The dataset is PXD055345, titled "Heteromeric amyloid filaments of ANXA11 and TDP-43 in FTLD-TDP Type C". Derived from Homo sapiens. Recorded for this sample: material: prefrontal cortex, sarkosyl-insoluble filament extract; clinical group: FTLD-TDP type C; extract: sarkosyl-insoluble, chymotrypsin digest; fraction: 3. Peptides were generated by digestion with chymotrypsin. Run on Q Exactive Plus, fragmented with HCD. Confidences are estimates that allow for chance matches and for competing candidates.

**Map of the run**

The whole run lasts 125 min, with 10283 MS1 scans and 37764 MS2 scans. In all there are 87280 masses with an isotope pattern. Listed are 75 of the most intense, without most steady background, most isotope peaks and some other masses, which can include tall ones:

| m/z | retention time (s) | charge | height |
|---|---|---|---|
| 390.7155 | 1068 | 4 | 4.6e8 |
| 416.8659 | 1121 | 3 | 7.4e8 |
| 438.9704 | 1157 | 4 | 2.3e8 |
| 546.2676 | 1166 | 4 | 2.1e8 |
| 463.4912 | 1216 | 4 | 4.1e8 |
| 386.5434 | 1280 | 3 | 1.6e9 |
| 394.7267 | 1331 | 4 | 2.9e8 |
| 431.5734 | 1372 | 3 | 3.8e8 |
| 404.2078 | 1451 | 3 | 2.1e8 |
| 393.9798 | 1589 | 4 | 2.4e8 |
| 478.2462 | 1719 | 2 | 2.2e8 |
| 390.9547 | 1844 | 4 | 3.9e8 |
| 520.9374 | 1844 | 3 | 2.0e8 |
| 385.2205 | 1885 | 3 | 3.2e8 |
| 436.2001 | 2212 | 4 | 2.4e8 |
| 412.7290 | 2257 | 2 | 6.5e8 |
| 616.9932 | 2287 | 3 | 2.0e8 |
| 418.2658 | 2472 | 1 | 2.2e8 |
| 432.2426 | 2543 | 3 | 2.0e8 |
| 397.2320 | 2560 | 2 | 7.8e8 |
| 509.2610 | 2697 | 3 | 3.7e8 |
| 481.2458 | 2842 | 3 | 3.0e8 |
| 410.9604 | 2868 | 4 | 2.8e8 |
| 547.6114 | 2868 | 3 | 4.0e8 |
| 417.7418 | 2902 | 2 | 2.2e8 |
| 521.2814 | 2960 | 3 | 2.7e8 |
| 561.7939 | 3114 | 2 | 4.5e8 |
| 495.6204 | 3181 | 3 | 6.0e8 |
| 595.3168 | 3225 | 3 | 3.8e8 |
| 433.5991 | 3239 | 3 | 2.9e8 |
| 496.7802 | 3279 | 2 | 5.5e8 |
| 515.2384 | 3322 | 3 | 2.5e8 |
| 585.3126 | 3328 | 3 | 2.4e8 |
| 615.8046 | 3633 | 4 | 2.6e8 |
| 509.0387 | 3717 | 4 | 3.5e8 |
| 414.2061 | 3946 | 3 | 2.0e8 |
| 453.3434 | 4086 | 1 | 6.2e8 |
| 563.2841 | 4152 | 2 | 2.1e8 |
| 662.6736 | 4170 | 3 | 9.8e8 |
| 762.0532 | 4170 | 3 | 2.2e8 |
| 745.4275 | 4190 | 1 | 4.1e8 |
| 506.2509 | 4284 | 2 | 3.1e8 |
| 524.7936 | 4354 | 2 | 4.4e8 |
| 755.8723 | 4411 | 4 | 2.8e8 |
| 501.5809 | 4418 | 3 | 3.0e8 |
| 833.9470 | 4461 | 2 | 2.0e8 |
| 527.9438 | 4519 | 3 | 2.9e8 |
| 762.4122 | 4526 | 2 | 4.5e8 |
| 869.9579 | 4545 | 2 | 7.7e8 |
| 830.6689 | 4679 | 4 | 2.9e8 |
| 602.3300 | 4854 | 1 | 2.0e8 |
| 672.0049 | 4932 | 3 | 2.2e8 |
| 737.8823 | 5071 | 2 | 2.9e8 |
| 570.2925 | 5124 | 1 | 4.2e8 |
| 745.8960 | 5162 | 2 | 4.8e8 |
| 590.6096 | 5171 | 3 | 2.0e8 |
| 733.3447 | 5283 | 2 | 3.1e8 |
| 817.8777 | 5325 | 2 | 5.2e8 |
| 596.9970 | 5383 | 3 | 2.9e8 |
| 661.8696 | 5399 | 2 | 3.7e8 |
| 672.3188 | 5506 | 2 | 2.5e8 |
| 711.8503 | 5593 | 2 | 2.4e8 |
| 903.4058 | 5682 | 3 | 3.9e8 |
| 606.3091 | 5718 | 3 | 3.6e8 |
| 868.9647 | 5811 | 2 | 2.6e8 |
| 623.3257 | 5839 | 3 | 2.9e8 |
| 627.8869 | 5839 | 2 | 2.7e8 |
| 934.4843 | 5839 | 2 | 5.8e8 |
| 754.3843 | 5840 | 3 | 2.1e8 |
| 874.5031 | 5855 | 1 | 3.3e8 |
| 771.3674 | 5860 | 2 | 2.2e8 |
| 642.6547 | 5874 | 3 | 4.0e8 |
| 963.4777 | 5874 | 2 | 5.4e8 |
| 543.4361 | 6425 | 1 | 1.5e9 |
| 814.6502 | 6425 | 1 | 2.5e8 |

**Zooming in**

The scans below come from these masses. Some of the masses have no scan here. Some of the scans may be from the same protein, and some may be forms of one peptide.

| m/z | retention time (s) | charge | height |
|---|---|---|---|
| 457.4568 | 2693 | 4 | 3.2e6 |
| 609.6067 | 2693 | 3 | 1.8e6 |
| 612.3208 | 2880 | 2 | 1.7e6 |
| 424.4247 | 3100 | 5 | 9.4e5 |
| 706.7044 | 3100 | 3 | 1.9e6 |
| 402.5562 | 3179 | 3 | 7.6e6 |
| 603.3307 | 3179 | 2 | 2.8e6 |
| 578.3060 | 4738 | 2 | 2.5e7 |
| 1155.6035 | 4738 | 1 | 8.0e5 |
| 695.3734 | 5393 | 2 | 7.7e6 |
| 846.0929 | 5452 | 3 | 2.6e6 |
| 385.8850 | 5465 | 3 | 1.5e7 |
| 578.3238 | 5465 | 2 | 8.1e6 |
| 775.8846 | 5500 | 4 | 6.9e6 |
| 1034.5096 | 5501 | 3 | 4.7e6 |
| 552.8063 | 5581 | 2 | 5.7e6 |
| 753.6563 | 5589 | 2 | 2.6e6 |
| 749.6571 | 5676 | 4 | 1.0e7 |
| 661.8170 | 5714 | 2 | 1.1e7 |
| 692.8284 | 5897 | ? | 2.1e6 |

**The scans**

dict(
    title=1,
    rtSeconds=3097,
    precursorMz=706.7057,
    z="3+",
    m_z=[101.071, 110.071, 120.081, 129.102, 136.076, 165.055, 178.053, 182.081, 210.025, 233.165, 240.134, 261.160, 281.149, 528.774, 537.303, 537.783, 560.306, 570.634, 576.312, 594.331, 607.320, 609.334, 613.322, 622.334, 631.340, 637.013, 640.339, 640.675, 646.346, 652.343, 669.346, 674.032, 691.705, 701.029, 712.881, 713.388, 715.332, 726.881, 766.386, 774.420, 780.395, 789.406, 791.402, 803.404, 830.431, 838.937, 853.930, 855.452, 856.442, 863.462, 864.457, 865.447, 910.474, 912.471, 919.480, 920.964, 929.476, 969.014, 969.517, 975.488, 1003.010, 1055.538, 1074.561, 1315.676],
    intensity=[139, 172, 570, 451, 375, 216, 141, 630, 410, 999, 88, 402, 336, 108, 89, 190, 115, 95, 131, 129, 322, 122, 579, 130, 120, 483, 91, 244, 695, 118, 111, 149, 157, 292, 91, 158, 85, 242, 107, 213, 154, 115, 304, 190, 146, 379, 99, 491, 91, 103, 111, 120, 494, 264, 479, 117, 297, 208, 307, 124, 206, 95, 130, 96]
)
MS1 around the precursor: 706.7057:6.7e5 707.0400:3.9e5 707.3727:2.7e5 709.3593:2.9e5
Candidate peptides:
  LFEGDREKVLQHEKQVY	99%
Protein: Alkyldihydroxyacetonephosphate synthase, peroxisomal (AGPS, O00116)
Peak labels:
* 101.071 = Imm-Q
* 110.071 = Imm-H
* 120.081 = Imm-F
* 136.076 = Imm-Y
* 182.081 = y(1)
* 233.165 = a(2)
* 261.160 = b(2)
* 281.149 = y(2)
* 528.774 = b(9)-H2O++
* 537.303 = y(4)
* 537.783 = b(9)++
* 701.029 = parent-NH3+++
* 726.881 = b(12)++
* 791.402 = b(13)++
* 803.404 = y(6)
* 855.452 = b(14)++
* 856.442 = y(14)-NH3++
* 910.474 = b(15)-H2O++
* 919.480 = b(15)++
* 920.964 = y(15)-NH3++
* 929.476 = y(15)++
* 969.014 = b(16)++
* 969.517 = b(16)++ 13C
* 975.488 = b(8)
* 1003.010 = y(16)++
* 1074.561 = b(9)

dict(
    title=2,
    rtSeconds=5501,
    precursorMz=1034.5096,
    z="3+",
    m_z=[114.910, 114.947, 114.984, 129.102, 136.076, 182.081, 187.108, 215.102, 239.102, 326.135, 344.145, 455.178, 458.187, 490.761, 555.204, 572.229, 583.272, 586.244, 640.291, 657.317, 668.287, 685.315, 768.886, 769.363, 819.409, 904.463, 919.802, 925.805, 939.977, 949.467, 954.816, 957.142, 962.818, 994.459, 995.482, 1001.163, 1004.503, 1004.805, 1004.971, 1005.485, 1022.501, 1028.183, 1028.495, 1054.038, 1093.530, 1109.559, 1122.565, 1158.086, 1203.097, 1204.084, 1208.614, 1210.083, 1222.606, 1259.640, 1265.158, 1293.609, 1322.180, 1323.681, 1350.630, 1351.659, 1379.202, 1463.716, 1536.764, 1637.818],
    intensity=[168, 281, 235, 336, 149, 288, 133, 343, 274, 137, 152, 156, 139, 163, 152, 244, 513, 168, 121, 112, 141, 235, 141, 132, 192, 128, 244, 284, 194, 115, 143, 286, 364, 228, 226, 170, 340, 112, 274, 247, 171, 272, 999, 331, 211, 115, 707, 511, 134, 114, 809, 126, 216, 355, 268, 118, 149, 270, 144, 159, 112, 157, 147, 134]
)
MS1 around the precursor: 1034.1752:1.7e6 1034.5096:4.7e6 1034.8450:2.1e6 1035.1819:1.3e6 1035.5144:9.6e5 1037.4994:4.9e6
Candidate peptides:
  VDENNLTAHVEAGITGQELERQLKESGY isolated at M+1	99%
Protein: Alkyldihydroxyacetonephosphate synthase, peroxisomal (AGPS, O00116)
Peak labels:
* 136.076 = Imm-Y
* 182.081 = y(1)
* 187.108 = a(2)
* 215.102 = b(2)
* 239.102 = y(2)
* 326.135 = y(3)
* 344.145 = b(3)
* 455.178 = y(4)
* 458.187 = b(4)
* 490.761 = y(8)++
* 555.204 = b(5)-NH3
* 572.229 = b(5)
* 583.272 = y(5)
* 657.317 = a(6)
* 668.287 = b(6)-NH3
* 685.315 = b(6)
* 768.886 = y(13)++
* 819.409 = y(14)++
* 904.463 = y(16)++
* 919.802 = y(25)+++
* 939.977 = y(17)++
* 962.818 = y(26)+++
* 994.459 = b(9)
* 1004.503 = y(18)++
* 1028.183 = parent-H2O+++
* 1028.495 = parent-NH3+++
* 1054.038 = y(19)++
* 1093.530 = b(10)
* 1109.559 = y(9)
* 1122.565 = y(20)++
* 1158.086 = y(21)++
* 1203.097 = b(22)++
* 1208.614 = y(22)++
* 1259.640 = b(23)++
* 1265.158 = y(23)++
* 1293.609 = b(12)
* 1322.180 = y(24)++
* 1323.681 = b(24)++
* 1350.630 = b(13)
* 1379.202 = y(25)++
* 1463.716 = b(14)
* 1536.764 = y(13)
* 1637.818 = y(14)

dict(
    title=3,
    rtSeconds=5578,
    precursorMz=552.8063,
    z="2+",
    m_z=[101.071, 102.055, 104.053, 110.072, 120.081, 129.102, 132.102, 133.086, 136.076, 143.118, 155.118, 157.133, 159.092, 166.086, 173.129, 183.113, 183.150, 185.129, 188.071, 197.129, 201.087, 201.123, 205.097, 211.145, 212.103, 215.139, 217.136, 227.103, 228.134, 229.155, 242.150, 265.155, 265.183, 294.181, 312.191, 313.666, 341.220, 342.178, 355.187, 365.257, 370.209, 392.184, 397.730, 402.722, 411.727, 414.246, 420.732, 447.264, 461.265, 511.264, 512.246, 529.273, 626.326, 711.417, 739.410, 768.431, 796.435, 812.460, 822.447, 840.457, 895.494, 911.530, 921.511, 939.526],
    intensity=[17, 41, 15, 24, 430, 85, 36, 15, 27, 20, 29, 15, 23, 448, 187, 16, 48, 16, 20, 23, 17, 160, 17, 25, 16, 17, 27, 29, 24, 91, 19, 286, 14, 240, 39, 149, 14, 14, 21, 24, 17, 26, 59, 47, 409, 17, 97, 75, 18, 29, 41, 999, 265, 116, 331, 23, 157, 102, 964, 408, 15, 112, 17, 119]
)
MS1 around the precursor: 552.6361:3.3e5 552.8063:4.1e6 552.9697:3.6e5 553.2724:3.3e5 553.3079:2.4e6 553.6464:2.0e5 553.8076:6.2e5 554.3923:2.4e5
Candidate peptides:
  RGISDPLTVF	99%
Protein: Alkyldihydroxyacetonephosphate synthase, peroxisomal (AGPS, O00116)
Peak labels:
* 120.081 = Imm-F
* 166.086 = y(1)
* 173.129 = int. IS-CO
* 183.113 = int. IS-H2O
* 183.150 = int. PL-CO
* 197.129 = int. LT-H2O
* 201.123 = int. IS
* 211.145 = int. PL
* 215.139 = int. LT
* 265.155 = y(2)
* 294.181 = int. PLT-H2O
* 312.191 = int. PLT
* 313.666 = b(6)++
* 370.209 = b(7)++
* 411.727 = b(8)-H2O++
* 414.246 = b(4)
* 420.732 = b(8)++
* 461.265 = b(9)-H2O++
* 511.264 = b(5)-H2O
* 512.246 = b(5)-NH3
* 529.273 = b(5)
* 626.326 = b(6)
* 711.417 = a(7)
* 739.410 = b(7)
* 812.460 = a(8)
* 822.447 = b(8)-H2O
* 840.457 = b(8)
* 911.530 = a(9)
* 921.511 = b(9)-H2O
* 939.526 = b(9)

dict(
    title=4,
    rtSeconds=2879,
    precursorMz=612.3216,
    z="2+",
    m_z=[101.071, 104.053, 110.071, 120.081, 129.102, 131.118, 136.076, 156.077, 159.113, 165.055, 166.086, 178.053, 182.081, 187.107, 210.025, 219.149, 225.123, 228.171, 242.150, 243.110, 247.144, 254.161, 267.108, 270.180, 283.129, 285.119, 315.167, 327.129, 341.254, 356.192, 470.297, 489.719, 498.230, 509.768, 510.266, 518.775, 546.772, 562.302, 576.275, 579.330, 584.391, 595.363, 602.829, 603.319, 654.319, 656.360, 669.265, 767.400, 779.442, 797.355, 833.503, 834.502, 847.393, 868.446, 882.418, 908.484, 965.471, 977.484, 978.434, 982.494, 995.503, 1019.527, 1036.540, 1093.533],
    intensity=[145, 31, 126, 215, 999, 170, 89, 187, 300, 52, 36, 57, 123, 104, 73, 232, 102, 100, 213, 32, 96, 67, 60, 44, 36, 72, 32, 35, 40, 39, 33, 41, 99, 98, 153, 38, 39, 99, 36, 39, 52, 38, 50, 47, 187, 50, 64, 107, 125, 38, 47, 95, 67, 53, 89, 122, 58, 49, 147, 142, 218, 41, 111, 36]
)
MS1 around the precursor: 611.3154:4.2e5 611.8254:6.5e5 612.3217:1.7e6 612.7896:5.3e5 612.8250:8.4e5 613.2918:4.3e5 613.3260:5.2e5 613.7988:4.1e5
Candidate peptides:
  IQNTLGVNVEH	99%
Protein: Alkyldihydroxyacetonephosphate synthase, peroxisomal (AGPS, O00116)
Peak labels:
* 101.071 = Imm-Q
* 110.071 = Imm-H
* 156.077 = y(1)
* 225.123 = b(2)-NH3
* 242.150 = b(2)
* 267.108 = y(2)-H2O
* 270.180 = int. LGV
* 285.119 = y(2)
* 356.192 = b(3)
* 498.230 = y(4)
* 546.772 = y(10)-H2O++
* 603.319 = parent-H2O++
* 654.319 = y(6)
* 767.400 = y(7)
* 868.446 = y(8)
* 965.471 = y(9)-NH3
* 982.494 = y(9)
* 1093.533 = y(10)-NH3

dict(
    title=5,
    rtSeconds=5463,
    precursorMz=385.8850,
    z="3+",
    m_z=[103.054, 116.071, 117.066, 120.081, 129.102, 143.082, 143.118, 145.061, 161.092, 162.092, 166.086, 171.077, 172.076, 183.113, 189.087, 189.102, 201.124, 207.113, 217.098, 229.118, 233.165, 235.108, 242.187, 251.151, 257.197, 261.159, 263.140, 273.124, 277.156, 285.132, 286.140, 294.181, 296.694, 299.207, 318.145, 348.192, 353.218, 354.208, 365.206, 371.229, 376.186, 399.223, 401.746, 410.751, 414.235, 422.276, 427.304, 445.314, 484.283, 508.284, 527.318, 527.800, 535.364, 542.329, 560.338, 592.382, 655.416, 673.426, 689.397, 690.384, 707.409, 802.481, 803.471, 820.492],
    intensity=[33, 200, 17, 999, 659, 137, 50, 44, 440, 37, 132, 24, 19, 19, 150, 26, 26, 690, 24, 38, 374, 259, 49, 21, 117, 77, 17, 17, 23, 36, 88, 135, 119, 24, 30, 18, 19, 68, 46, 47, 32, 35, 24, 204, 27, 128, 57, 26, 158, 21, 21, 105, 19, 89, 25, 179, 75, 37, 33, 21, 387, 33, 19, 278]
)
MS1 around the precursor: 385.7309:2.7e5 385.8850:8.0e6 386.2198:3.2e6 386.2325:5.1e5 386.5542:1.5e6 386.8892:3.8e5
Candidate peptides:
  TSFLDGLKKF	99%
Protein: Alkyldihydroxyacetonephosphate synthase, peroxisomal (AGPS, O00116)
Peak labels:
* 120.081 = Imm-F
* 161.092 = a(2)
* 166.086 = y(1)
* 171.077 = b(2)-H2O
* 189.087 = b(2)
* 201.124 = int. LD-CO
* 207.113 = int. SF-CO
* 217.098 = int. SF-H2O
* 229.118 = int. LD
* 233.165 = int. FL-CO
* 235.108 = int. SF
* 242.187 = int. LK
* 257.197 = int. KK
* 261.159 = int. FL
* 277.156 = y(2)-NH3
* 286.140 = int. LDG
* 294.181 = y(2)
* 296.694 = y(5)++
* 299.207 = int. GLK
* 318.145 = b(3)-H2O
* 348.192 = int. SFL
* 354.208 = y(6)++
* 376.186 = int. FLD
* 399.223 = int. LDGL
* 401.746 = y(7)-H2O++
* 410.751 = y(7)++
* 414.235 = int. DGLK
* 422.276 = y(3)
* 427.304 = int. GLKK
* 484.283 = y(8)++
* 527.800 = y(9)++
* 535.364 = y(4)
* 592.382 = y(5)
* 689.397 = y(6)-H2O
* 690.384 = y(6)-NH3
* 707.409 = y(6)
* 802.481 = y(7)-H2O
* 803.471 = y(7)-NH3
* 820.492 = y(7)

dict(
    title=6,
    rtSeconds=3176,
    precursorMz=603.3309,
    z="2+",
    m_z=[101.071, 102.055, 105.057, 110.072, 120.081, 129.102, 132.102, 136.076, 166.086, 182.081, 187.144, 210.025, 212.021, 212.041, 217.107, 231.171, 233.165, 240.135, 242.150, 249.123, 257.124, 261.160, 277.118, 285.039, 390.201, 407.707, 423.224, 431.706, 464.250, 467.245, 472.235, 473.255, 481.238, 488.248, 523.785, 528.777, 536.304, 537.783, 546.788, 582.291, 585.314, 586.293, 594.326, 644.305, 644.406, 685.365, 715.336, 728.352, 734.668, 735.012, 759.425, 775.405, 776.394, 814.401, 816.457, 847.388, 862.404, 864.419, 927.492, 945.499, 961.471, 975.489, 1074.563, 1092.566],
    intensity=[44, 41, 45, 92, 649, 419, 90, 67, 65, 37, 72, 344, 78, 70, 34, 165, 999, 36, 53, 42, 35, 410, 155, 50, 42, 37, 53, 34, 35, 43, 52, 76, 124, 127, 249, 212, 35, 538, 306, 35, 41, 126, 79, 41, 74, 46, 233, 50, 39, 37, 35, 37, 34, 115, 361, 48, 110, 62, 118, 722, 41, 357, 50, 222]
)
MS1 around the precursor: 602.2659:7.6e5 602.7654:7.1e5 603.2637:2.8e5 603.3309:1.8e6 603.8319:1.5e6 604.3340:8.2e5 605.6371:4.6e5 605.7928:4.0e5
Against scan 1, this peptide measures about 912.45 Da lighter. The peaks in common include that scan's b(2), b(8), b(9) and b(9)++. Moved by the same mass, divided by the ion's charge: that scan's y(15)++ to 473.255 (y(8)++ here), y(16)++ to 546.788 (y(9)++ here).
Candidate peptides:
  LFEGDREKVL	99%
Protein: Alkyldihydroxyacetonephosphate synthase, peroxisomal (AGPS, O00116)
Peak labels:
* 102.055 = Imm-E
* 120.081 = Imm-F
* 132.102 = y(1)
* 231.171 = y(2)
* 233.165 = a(2)
* 249.123 = int. FE-CO
* 261.160 = b(2)
* 277.118 = int. FE
* 390.201 = b(3)
* 464.250 = y(8)-H2O++
* 473.255 = y(8)++
* 488.248 = b(8)++
* 528.777 = b(9)-H2O++
* 537.783 = b(9)++
* 546.788 = y(9)++
* 594.326 = parent-H2O++
* 644.406 = y(5)
* 816.457 = y(7)
* 847.388 = b(7)
* 927.492 = y(8)-H2O
* 945.499 = y(8)
* 975.489 = b(8)
* 1074.563 = b(9)
* 1092.566 = y(9)

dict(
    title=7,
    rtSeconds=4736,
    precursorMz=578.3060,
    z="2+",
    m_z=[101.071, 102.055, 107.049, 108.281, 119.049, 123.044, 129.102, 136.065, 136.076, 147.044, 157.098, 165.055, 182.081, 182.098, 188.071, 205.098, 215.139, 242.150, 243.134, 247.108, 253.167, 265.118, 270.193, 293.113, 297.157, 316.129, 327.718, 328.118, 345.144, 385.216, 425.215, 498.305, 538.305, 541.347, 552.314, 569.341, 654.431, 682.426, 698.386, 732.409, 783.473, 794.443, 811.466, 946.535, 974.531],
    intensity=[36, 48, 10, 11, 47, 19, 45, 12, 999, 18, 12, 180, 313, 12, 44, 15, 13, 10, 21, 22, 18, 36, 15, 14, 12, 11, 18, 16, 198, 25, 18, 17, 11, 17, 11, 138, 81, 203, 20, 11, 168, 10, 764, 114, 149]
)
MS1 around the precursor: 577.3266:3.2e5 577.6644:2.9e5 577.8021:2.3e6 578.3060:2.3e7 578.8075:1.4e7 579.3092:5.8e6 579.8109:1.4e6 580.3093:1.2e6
Candidate peptides:
  IRDLALEYY	99%
Protein: Alkyldihydroxyacetonephosphate synthase, peroxisomal (AGPS, O00116)
Peak labels:
* 102.055 = Imm-E
* 136.076 = Imm-Y
* 182.081 = y(1)
* 215.139 = int. LE-CO
* 243.134 = int. LE
* 253.167 = b(2)-NH3
* 265.118 = int. EY-CO
* 270.193 = b(2)
* 293.113 = int. EY
* 345.144 = y(2)
* 385.216 = b(3)
* 498.305 = b(4)
* 541.347 = a(5)
* 552.314 = b(5)-NH3
* 569.341 = b(5)
* 654.431 = a(6)
* 682.426 = b(6)
* 783.473 = a(7)
* 794.443 = b(7)-NH3
* 811.466 = b(7)
* 946.535 = a(8)
* 974.531 = b(8)

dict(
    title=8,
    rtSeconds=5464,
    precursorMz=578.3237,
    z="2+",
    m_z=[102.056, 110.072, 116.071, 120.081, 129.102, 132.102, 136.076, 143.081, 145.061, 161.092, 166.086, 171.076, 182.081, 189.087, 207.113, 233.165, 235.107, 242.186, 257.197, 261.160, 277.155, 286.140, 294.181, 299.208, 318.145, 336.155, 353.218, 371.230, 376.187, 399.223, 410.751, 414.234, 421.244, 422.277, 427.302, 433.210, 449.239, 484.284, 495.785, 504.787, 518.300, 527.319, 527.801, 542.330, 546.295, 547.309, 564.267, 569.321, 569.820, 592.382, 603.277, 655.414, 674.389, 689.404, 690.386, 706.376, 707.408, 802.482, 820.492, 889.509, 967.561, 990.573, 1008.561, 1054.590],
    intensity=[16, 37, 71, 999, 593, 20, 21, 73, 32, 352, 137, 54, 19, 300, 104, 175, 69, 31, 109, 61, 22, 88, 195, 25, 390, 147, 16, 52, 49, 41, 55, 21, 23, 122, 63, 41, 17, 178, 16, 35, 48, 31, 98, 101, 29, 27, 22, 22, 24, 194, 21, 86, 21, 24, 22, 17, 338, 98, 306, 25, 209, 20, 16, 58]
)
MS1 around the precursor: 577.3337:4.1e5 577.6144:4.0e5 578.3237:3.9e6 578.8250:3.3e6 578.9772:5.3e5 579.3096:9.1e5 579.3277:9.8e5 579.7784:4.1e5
Same neutral mass as scan 5, at another charge and at about the same time. Recurring here: that scan's y(2), y(3), y(5), y(6), y(7), y(7)++, y(8)++ and y(9)++.
Candidate peptides:
  TSFLDGLKKF	99%
Protein: Alkyldihydroxyacetonephosphate synthase, peroxisomal (AGPS, O00116)
Peak labels:
* 120.081 = Imm-F
* 161.092 = a(2)
* 166.086 = y(1)
* 171.076 = b(2)-H2O
* 189.087 = b(2)
* 207.113 = int. SF-CO
* 233.165 = int. FL-CO
* 235.107 = int. SF
* 242.186 = int. LK
* 257.197 = int. KK
* 261.160 = int. FL
* 277.155 = y(2)-NH3
* 286.140 = int. LDG
* 294.181 = y(2)
* 299.208 = int. GLK
* 318.145 = b(3)-H2O
* 336.155 = b(3)
* 376.187 = int. FLD
* 399.223 = int. LDGL
* 410.751 = y(7)++
* 414.234 = int. DGLK
* 421.244 = a(4)
* 422.277 = y(3)
* 427.302 = int. GLKK
* 433.210 = int. FLDG
* 449.239 = b(4)
* 484.284 = y(8)++
* 495.785 = b(9)++
* 527.801 = y(9)++
* 564.267 = b(5)
* 569.321 = parent-H2O++
* 569.820 = parent-H2O++ 13C
* 592.382 = y(5)
* 603.277 = b(6)-H2O
* 689.404 = y(6)-H2O
* 690.386 = y(6)-NH3
* 707.408 = y(6)
* 802.482 = y(7)-H2O
* 820.492 = y(7)
* 967.561 = y(8)
* 1054.590 = y(9)

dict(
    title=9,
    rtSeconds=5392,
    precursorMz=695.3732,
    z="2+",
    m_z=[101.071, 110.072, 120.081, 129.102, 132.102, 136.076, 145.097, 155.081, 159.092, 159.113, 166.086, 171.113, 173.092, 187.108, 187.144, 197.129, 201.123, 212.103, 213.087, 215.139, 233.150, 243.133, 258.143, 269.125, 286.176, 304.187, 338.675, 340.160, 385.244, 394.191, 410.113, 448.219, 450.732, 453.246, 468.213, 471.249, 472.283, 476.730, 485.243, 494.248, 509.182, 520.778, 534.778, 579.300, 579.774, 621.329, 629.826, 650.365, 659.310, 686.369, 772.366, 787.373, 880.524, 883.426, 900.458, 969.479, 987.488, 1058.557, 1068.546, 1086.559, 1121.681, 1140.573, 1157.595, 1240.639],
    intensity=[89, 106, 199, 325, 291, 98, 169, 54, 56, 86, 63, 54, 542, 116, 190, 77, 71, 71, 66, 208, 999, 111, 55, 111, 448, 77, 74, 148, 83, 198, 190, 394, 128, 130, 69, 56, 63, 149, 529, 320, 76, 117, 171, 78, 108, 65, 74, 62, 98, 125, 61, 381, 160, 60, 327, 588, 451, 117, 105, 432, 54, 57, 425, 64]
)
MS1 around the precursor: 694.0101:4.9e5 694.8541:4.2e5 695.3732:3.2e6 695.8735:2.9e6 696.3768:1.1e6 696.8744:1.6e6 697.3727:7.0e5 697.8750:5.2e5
Candidate peptides:
  KGFDPNQLSVATL	99%
Protein: Alkyldihydroxyacetonephosphate synthase, peroxisomal (AGPS, O00116)
Peak labels:
* 101.071 = Imm-Q
* 120.081 = Imm-F
* 132.102 = y(1)
* 145.097 = int. AT-CO
* 155.081 = int. AT-H2O
* 159.113 = int. SV-CO
* 171.113 = int. VA
* 173.092 = int. AT
* 187.108 = int. SV
* 201.123 = int. LS
* 212.103 = int. PN
* 213.087 = int. DP
* 215.139 = y(2)-H2O
* 233.150 = y(2)
* 258.143 = int. SVA
* 286.176 = y(3)-H2O
* 304.187 = y(3)
* 340.160 = int. PNQ
* 385.244 = y(4)-H2O
* 394.191 = b(7)++
* 448.219 = b(4)
* 450.732 = b(8)++
* 453.246 = int. PNQL
* 485.243 = b(9)-H2O++
* 494.248 = b(9)++
* 534.778 = b(10)-H2O++
* 579.300 = b(11)++
* 629.826 = b(12)++
* 659.310 = b(6)
* 686.369 = parent-H2O++
* 787.373 = b(7)
* 883.426 = b(8)-NH3
* 900.458 = b(8)
* 969.479 = b(9)-H2O
* 987.488 = b(9)
* 1058.557 = a(10)
* 1068.546 = b(10)-H2O
* 1086.559 = b(10)
* 1140.573 = b(11)-NH3
* 1157.595 = b(11)
* 1240.639 = b(12)-H2O

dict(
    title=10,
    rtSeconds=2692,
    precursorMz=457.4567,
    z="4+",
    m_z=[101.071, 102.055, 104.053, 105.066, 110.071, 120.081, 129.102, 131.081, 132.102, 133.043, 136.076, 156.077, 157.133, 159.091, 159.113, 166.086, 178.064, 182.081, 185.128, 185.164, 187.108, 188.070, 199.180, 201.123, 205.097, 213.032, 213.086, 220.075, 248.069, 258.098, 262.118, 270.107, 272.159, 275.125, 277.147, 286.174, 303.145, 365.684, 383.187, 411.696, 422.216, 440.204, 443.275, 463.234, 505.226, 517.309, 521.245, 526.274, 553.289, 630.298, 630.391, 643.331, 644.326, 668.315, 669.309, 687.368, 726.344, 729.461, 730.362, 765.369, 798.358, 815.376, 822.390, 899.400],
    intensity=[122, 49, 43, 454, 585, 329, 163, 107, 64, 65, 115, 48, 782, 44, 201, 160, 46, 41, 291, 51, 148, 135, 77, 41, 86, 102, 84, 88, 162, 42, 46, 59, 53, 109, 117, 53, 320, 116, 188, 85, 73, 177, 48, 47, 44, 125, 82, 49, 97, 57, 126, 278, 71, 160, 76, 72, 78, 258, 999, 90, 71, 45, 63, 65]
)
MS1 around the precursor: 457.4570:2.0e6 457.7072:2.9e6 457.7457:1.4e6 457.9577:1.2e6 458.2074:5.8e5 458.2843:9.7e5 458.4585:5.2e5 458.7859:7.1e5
Candidate peptides:
  SC(+57.02)QGPRMSTGPDIHHF	99%
Protein: Alkyldihydroxyacetonephosphate synthase, peroxisomal (AGPS, O00116)
Peak labels:
* 101.071 = Imm-Q
* 104.053 = Imm-M
* 110.071 = Imm-H
* 120.081 = Imm-F
* 133.043 = Imm-C(cam)
* 166.086 = y(1)
* 220.075 = a(2)
* 248.069 = b(2)
* 270.107 = int. GPD
* 277.147 = y(4)++
* 303.145 = y(2)
* 383.187 = y(6)++
* 411.696 = y(7)++
* 440.204 = y(3)
* 553.289 = y(4)
* 630.298 = int. PRMSTG
* 668.315 = y(5)
* 726.344 = y(13)++
* 765.369 = y(6)
* 822.390 = y(7)

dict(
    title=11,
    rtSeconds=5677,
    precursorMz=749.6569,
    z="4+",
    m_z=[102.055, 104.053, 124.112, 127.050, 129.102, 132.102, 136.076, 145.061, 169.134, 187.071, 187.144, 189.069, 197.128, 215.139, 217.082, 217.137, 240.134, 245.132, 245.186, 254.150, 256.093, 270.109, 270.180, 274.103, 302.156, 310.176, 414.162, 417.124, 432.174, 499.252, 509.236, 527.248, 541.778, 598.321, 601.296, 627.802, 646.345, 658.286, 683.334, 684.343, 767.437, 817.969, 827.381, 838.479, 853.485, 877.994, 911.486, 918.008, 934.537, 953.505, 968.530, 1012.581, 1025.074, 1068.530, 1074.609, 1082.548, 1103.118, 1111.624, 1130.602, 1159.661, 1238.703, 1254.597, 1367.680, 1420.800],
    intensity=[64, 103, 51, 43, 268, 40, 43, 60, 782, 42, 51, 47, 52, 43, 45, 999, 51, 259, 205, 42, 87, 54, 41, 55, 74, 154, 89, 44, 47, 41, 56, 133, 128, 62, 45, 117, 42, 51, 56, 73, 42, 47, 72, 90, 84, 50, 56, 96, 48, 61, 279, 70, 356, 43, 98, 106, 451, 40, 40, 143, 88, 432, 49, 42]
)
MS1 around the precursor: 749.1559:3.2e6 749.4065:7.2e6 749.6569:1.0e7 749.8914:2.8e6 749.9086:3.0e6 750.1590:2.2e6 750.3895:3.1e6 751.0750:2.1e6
Candidate peptides:
  IMGSEGTLGVITEATIKIRPVPEYQKY isolated at M+2	99%
Protein: Alkyldihydroxyacetonephosphate synthase, peroxisomal (AGPS, O00116)
Peak labels:
* 102.055 = Imm-E
* 104.053 = Imm-M
* 127.050 = int. GS-H2O
* 136.076 = Imm-Y
* 145.061 = int. GS
* 169.134 = int. PV-CO
* 187.071 = int. EG
* 187.144 = int. TL-CO
* 189.069 = int. MG
* 197.128 = int. PV
* 215.139 = int. TL
* 217.082 = int. SE
* 217.137 = a(2)
* 245.132 = b(2)
* 256.093 = int. GSE-H2O
* 270.180 = int. LGV
* 274.103 = int. GSE
* 302.156 = b(3)
* 310.176 = y(2)
* 601.296 = y(4)
* 658.286 = b(7)-H2O
* 767.437 = y(12)++
* 817.969 = y(13)++
* 853.485 = y(14)++
* 918.008 = y(15)++
* 968.530 = y(16)++
* 1025.074 = y(17)++
* 1074.609 = y(18)++
* 1103.118 = y(19)++
* 1159.661 = y(20)++
* 1238.703 = y(22)++
* 1420.800 = y(11)

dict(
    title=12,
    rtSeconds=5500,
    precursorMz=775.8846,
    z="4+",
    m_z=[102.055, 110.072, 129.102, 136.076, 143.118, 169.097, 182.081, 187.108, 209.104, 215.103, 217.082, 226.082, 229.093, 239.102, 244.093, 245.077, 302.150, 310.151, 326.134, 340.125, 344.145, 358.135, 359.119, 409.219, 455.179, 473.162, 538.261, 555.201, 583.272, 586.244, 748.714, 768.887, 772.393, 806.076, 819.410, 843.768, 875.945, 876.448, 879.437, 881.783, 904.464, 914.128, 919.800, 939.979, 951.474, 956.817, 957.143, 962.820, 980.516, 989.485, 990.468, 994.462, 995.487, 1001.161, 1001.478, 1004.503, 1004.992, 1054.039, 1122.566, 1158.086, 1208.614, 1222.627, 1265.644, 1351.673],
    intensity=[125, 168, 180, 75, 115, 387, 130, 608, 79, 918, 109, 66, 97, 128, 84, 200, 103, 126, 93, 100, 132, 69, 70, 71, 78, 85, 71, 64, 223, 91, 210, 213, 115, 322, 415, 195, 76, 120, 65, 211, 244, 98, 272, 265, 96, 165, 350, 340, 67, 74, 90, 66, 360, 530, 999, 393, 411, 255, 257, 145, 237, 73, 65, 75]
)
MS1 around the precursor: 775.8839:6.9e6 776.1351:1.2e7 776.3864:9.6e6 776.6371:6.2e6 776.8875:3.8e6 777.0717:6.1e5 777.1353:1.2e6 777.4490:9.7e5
Candidate peptides:
  VDENNLTAHVEAGITGQELERQLKESGY	99%
Protein: Alkyldihydroxyacetonephosphate synthase, peroxisomal (AGPS, O00116)
Peak labels:
* 102.055 = Imm-E
* 110.072 = Imm-H
* 136.076 = Imm-Y
* 182.081 = y(1)
* 187.108 = a(2)
* 209.104 = int. AH
* 215.103 = b(2)
* 217.082 = int. ES
* 226.082 = int. EN-H2O
* 229.093 = int. NN
* 239.102 = y(2)
* 244.093 = int. EN
* 245.077 = int. DE
* 310.151 = int. TAH
* 326.134 = y(3)
* 340.125 = int. ENN-H2O
* 344.145 = b(3)
* 358.135 = int. ENN
* 359.119 = int. DEN
* 409.219 = int. TAHV
* 455.179 = y(4)
* 473.162 = int. DENN
* 538.261 = b(10)-H2O++
* 555.201 = b(5)-NH3
* 583.272 = y(5)
* 748.714 = y(20)+++
* 768.887 = y(13)++
* 772.393 = y(21)+++
* 806.076 = y(22)+++
* 819.410 = y(14)++
* 843.768 = y(23)+++
* 875.945 = y(15)++
* 876.448 = y(15)++ 13C
* 881.783 = y(24)+++
* 904.464 = y(16)++
* 919.800 = y(25)+++
* 939.979 = y(17)++
* 962.820 = y(26)+++
* 980.516 = y(8)
* 994.462 = b(9)
* 1001.161 = y(27)+++
* 1004.503 = y(18)++
* 1054.039 = y(19)++
* 1122.566 = y(20)++
* 1158.086 = y(21)++
* 1208.614 = y(22)++
* 1351.673 = y(11)

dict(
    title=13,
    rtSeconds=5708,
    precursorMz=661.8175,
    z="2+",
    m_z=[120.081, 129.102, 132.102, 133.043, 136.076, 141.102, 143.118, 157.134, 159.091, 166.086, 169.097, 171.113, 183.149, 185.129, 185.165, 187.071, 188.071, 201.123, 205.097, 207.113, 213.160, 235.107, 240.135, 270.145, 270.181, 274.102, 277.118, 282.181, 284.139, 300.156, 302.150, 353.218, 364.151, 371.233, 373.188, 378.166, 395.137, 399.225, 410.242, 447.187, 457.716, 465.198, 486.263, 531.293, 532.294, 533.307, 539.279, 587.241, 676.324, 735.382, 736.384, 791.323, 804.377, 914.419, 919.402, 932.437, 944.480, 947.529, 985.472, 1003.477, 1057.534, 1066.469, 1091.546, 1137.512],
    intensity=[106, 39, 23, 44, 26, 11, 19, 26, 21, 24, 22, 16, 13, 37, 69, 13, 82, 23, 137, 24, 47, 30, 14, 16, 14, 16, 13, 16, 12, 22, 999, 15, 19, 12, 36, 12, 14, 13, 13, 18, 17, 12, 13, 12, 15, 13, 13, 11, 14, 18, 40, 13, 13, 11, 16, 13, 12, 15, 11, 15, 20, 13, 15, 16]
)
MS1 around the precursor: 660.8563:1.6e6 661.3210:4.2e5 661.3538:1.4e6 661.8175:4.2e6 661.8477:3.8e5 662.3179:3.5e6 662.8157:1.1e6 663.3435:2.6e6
Candidate peptides:
  VLGESFETSAPW	99%
Protein: Alkyldihydroxyacetonephosphate synthase, peroxisomal (AGPS, O00116)
Peak labels:
* 120.081 = Imm-F
* 141.102 = int. AP-CO
* 143.118 = int. LG-CO
* 159.091 = Imm-W
* 169.097 = int. AP
* 171.113 = int. LG
* 185.165 = a(2)
* 187.071 = int. GE
* 205.097 = y(1)
* 207.113 = int. SF-CO
* 213.160 = b(2)
* 235.107 = int. SF
* 270.181 = b(3)
* 274.102 = int. GES
* 277.118 = int. FE
* 284.139 = y(2)-H2O
* 300.156 = int. LGE
* 302.150 = y(2)
* 364.151 = int. ESF
* 373.188 = y(3)
* 378.166 = int. FET
* 399.225 = b(4)
* 465.198 = int. SFET
* 486.263 = b(5)
* 932.437 = b(9)-H2O
* 1003.477 = b(10)-H2O

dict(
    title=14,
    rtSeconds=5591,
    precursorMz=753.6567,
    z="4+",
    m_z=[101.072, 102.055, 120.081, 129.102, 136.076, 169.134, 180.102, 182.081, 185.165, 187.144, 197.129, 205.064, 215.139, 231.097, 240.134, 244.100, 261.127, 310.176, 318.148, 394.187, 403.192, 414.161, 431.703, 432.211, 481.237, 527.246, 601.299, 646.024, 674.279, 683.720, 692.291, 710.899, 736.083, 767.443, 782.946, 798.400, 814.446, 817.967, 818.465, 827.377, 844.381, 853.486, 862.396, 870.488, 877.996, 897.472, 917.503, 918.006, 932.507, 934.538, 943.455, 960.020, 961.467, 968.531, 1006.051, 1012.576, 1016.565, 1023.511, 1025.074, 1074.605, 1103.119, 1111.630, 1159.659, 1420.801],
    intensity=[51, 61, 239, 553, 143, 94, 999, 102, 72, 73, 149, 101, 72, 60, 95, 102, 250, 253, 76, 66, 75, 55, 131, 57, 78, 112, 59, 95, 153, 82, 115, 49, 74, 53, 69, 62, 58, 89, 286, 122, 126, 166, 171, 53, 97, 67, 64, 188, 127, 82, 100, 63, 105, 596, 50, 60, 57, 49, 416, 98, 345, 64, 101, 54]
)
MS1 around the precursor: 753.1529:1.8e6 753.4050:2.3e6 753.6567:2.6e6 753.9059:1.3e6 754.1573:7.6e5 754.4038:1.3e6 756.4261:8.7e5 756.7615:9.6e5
Candidate peptides:
  IM(+15.99)GSEGTLGVITEATIKIRPVPEYQKY isolated at M+2	99%
Protein: Alkyldihydroxyacetonephosphate synthase, peroxisomal (AGPS, O00116)
Peak labels:
* 101.072 = Imm-Q
* 102.055 = Imm-E
* 136.076 = Imm-Y
* 182.081 = y(1)
* 187.144 = int. TL-CO
* 197.129 = b(2)-CH4SO
* 205.064 = int. M(+15.99)G
* 215.139 = int. TL
* 231.097 = int. TE
* 261.127 = b(2)
* 310.176 = y(2)
* 318.148 = b(3)
* 527.246 = b(6)-CH4SO
* 601.299 = y(4)
* 646.024 = y(16)+++
* 674.279 = b(7)-H2O
* 683.720 = y(17)+++
* 692.291 = b(7)
* 710.899 = y(11)++
* 767.443 = y(12)++
* 798.400 = b(9)-CH4SO
* 817.967 = y(13)++
* 818.465 = y(13)++ 13C
* 844.381 = b(9)-H2O
* 853.486 = y(14)++
* 862.396 = b(9)
* 897.472 = b(10)-CH4SO
* 918.006 = y(15)++
* 943.455 = b(10)-H2O
* 960.020 = y(16)-NH3++
* 961.467 = b(10)
* 968.531 = y(16)++
* 1016.565 = y(17)-NH3++
* 1023.511 = y(8)
* 1025.074 = y(17)++
* 1074.605 = y(18)++
* 1103.119 = y(19)++
* 1159.659 = y(20)++
* 1420.801 = y(11)

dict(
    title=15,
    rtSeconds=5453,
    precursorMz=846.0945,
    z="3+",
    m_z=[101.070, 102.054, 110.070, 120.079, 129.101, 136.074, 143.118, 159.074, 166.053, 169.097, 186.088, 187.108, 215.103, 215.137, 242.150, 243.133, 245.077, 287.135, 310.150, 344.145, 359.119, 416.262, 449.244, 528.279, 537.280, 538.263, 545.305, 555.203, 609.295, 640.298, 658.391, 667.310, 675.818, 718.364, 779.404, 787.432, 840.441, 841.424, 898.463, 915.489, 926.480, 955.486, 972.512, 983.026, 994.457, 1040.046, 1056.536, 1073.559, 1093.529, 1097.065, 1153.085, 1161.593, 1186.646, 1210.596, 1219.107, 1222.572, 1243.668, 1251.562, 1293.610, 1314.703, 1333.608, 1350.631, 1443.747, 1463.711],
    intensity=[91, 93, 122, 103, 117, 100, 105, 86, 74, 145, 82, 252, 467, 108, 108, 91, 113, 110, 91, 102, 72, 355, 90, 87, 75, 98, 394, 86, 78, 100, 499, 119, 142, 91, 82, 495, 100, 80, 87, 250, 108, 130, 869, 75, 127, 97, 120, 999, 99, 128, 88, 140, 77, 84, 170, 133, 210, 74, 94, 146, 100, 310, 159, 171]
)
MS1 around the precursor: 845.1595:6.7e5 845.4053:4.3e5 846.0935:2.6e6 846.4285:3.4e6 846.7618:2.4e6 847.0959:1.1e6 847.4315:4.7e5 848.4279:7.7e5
Compared with scan 12, the neutral mass is about 564.25 Da lighter. Shared peaks include that scan's b(2), b(3) and b(9). Shifted by that mass, divided by the ion's charge: scan 12's y(8) to 416.262 (y(3) here), y(11) to 787.432 (y(6) here), y(14)++ to 537.280 (y(9)++ here), y(20)++ to 840.441 (y(15)++ here), y(22)++ to 926.480 (y(17)++ here).
Candidate peptides:
  VDENNLTAHVEAGITGQELERQL	99%
Protein: Alkyldihydroxyacetonephosphate synthase, peroxisomal (AGPS, O00116)
Peak labels:
* 101.070 = Imm-Q
* 102.054 = Imm-E
* 110.070 = Imm-H
* 186.088 = int. GQ
* 187.108 = a(2)
* 215.103 = b(2)
* 242.150 = y(2)-H2O
* 243.133 = y(2)-NH3
* 245.077 = int. DE
* 287.135 = int. TGQ
* 310.150 = int. TAH
* 344.145 = b(3)
* 359.119 = int. DEN
* 416.262 = y(3)
* 449.244 = y(7)-H2O++
* 528.279 = y(4)-NH3
* 537.280 = y(9)++
* 538.263 = b(10)-H2O++
* 545.305 = y(4)
* 555.203 = b(5)-NH3
* 658.391 = y(5)
* 667.310 = b(6)-H2O
* 675.818 = b(13)++
* 787.432 = y(6)
* 840.441 = y(15)++
* 898.463 = y(7)-NH3
* 915.489 = y(7)
* 926.480 = y(17)++
* 955.486 = y(8)-NH3
* 972.512 = y(8)
* 983.026 = y(18)++
* 994.457 = b(9)
* 1040.046 = y(19)++
* 1056.536 = y(9)-NH3
* 1073.559 = y(9)
* 1093.529 = b(10)
* 1097.065 = y(20)++
* 1153.085 = y(21)-NH3++
* 1161.593 = y(21)++
* 1186.646 = y(10)
* 1210.596 = y(22)-NH3++
* 1219.107 = y(22)++
* 1222.572 = b(11)
* 1243.668 = y(11)
* 1293.610 = b(12)
* 1314.703 = y(12)
* 1333.608 = b(13)-NH3
* 1350.631 = b(13)
* 1443.747 = y(13)
* 1463.711 = b(14)

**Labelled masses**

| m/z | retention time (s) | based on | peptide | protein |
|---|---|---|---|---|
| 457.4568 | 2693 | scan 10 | SC(+57.02)QGPRMSTGPDIHHF | AGPS |
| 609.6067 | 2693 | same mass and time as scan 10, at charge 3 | SC(+57.02)QGPRMSTGPDIHHF | AGPS |
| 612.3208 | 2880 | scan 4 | IQNTLGVNVEH | AGPS |
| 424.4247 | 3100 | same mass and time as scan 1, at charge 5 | LFEGDREKVLQHEKQVY | AGPS |
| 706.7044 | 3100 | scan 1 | LFEGDREKVLQHEKQVY | AGPS |
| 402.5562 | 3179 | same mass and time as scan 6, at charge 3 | LFEGDREKVL | AGPS |
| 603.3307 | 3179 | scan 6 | LFEGDREKVL | AGPS |
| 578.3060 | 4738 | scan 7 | IRDLALEYY | AGPS |
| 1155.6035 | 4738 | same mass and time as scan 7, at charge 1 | IRDLALEYY | AGPS |
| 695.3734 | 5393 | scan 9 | KGFDPNQLSVATL | AGPS |
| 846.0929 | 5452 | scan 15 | VDENNLTAHVEAGITGQELERQL | AGPS |
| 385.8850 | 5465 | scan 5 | TSFLDGLKKF | AGPS |
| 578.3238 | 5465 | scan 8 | TSFLDGLKKF | AGPS |
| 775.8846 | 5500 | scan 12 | VDENNLTAHVEAGITGQELERQLKESGY | AGPS |
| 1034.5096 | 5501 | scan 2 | VDENNLTAHVEAGITGQELERQLKESGY isolated at M+1 | AGPS |
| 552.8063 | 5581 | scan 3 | RGISDPLTVF | AGPS |
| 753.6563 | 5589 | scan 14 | IM(+15.99)GSEGTLGVITEATIKIRPVPEYQKY isolated at M+2 | AGPS |
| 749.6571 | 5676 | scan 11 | IMGSEGTLGVITEATIKIRPVPEYQKY isolated at M+2 | AGPS |
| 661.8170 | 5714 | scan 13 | VLGESFETSAPW | AGPS |
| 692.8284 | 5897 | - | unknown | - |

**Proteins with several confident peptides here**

- Scans 1, 2, 3, 4, 5, 6, 7, 8, 9, 10, 11, 12, 13, 14 and 15: 12 peptides of Alkyldihydroxyacetonephosphate synthase, peroxisomal (AGPS, O00116). These scans cover residues 132-142, 269-296, 348-390, 441-450, 456-485, 514-534 and 586-595 of its 658 residues.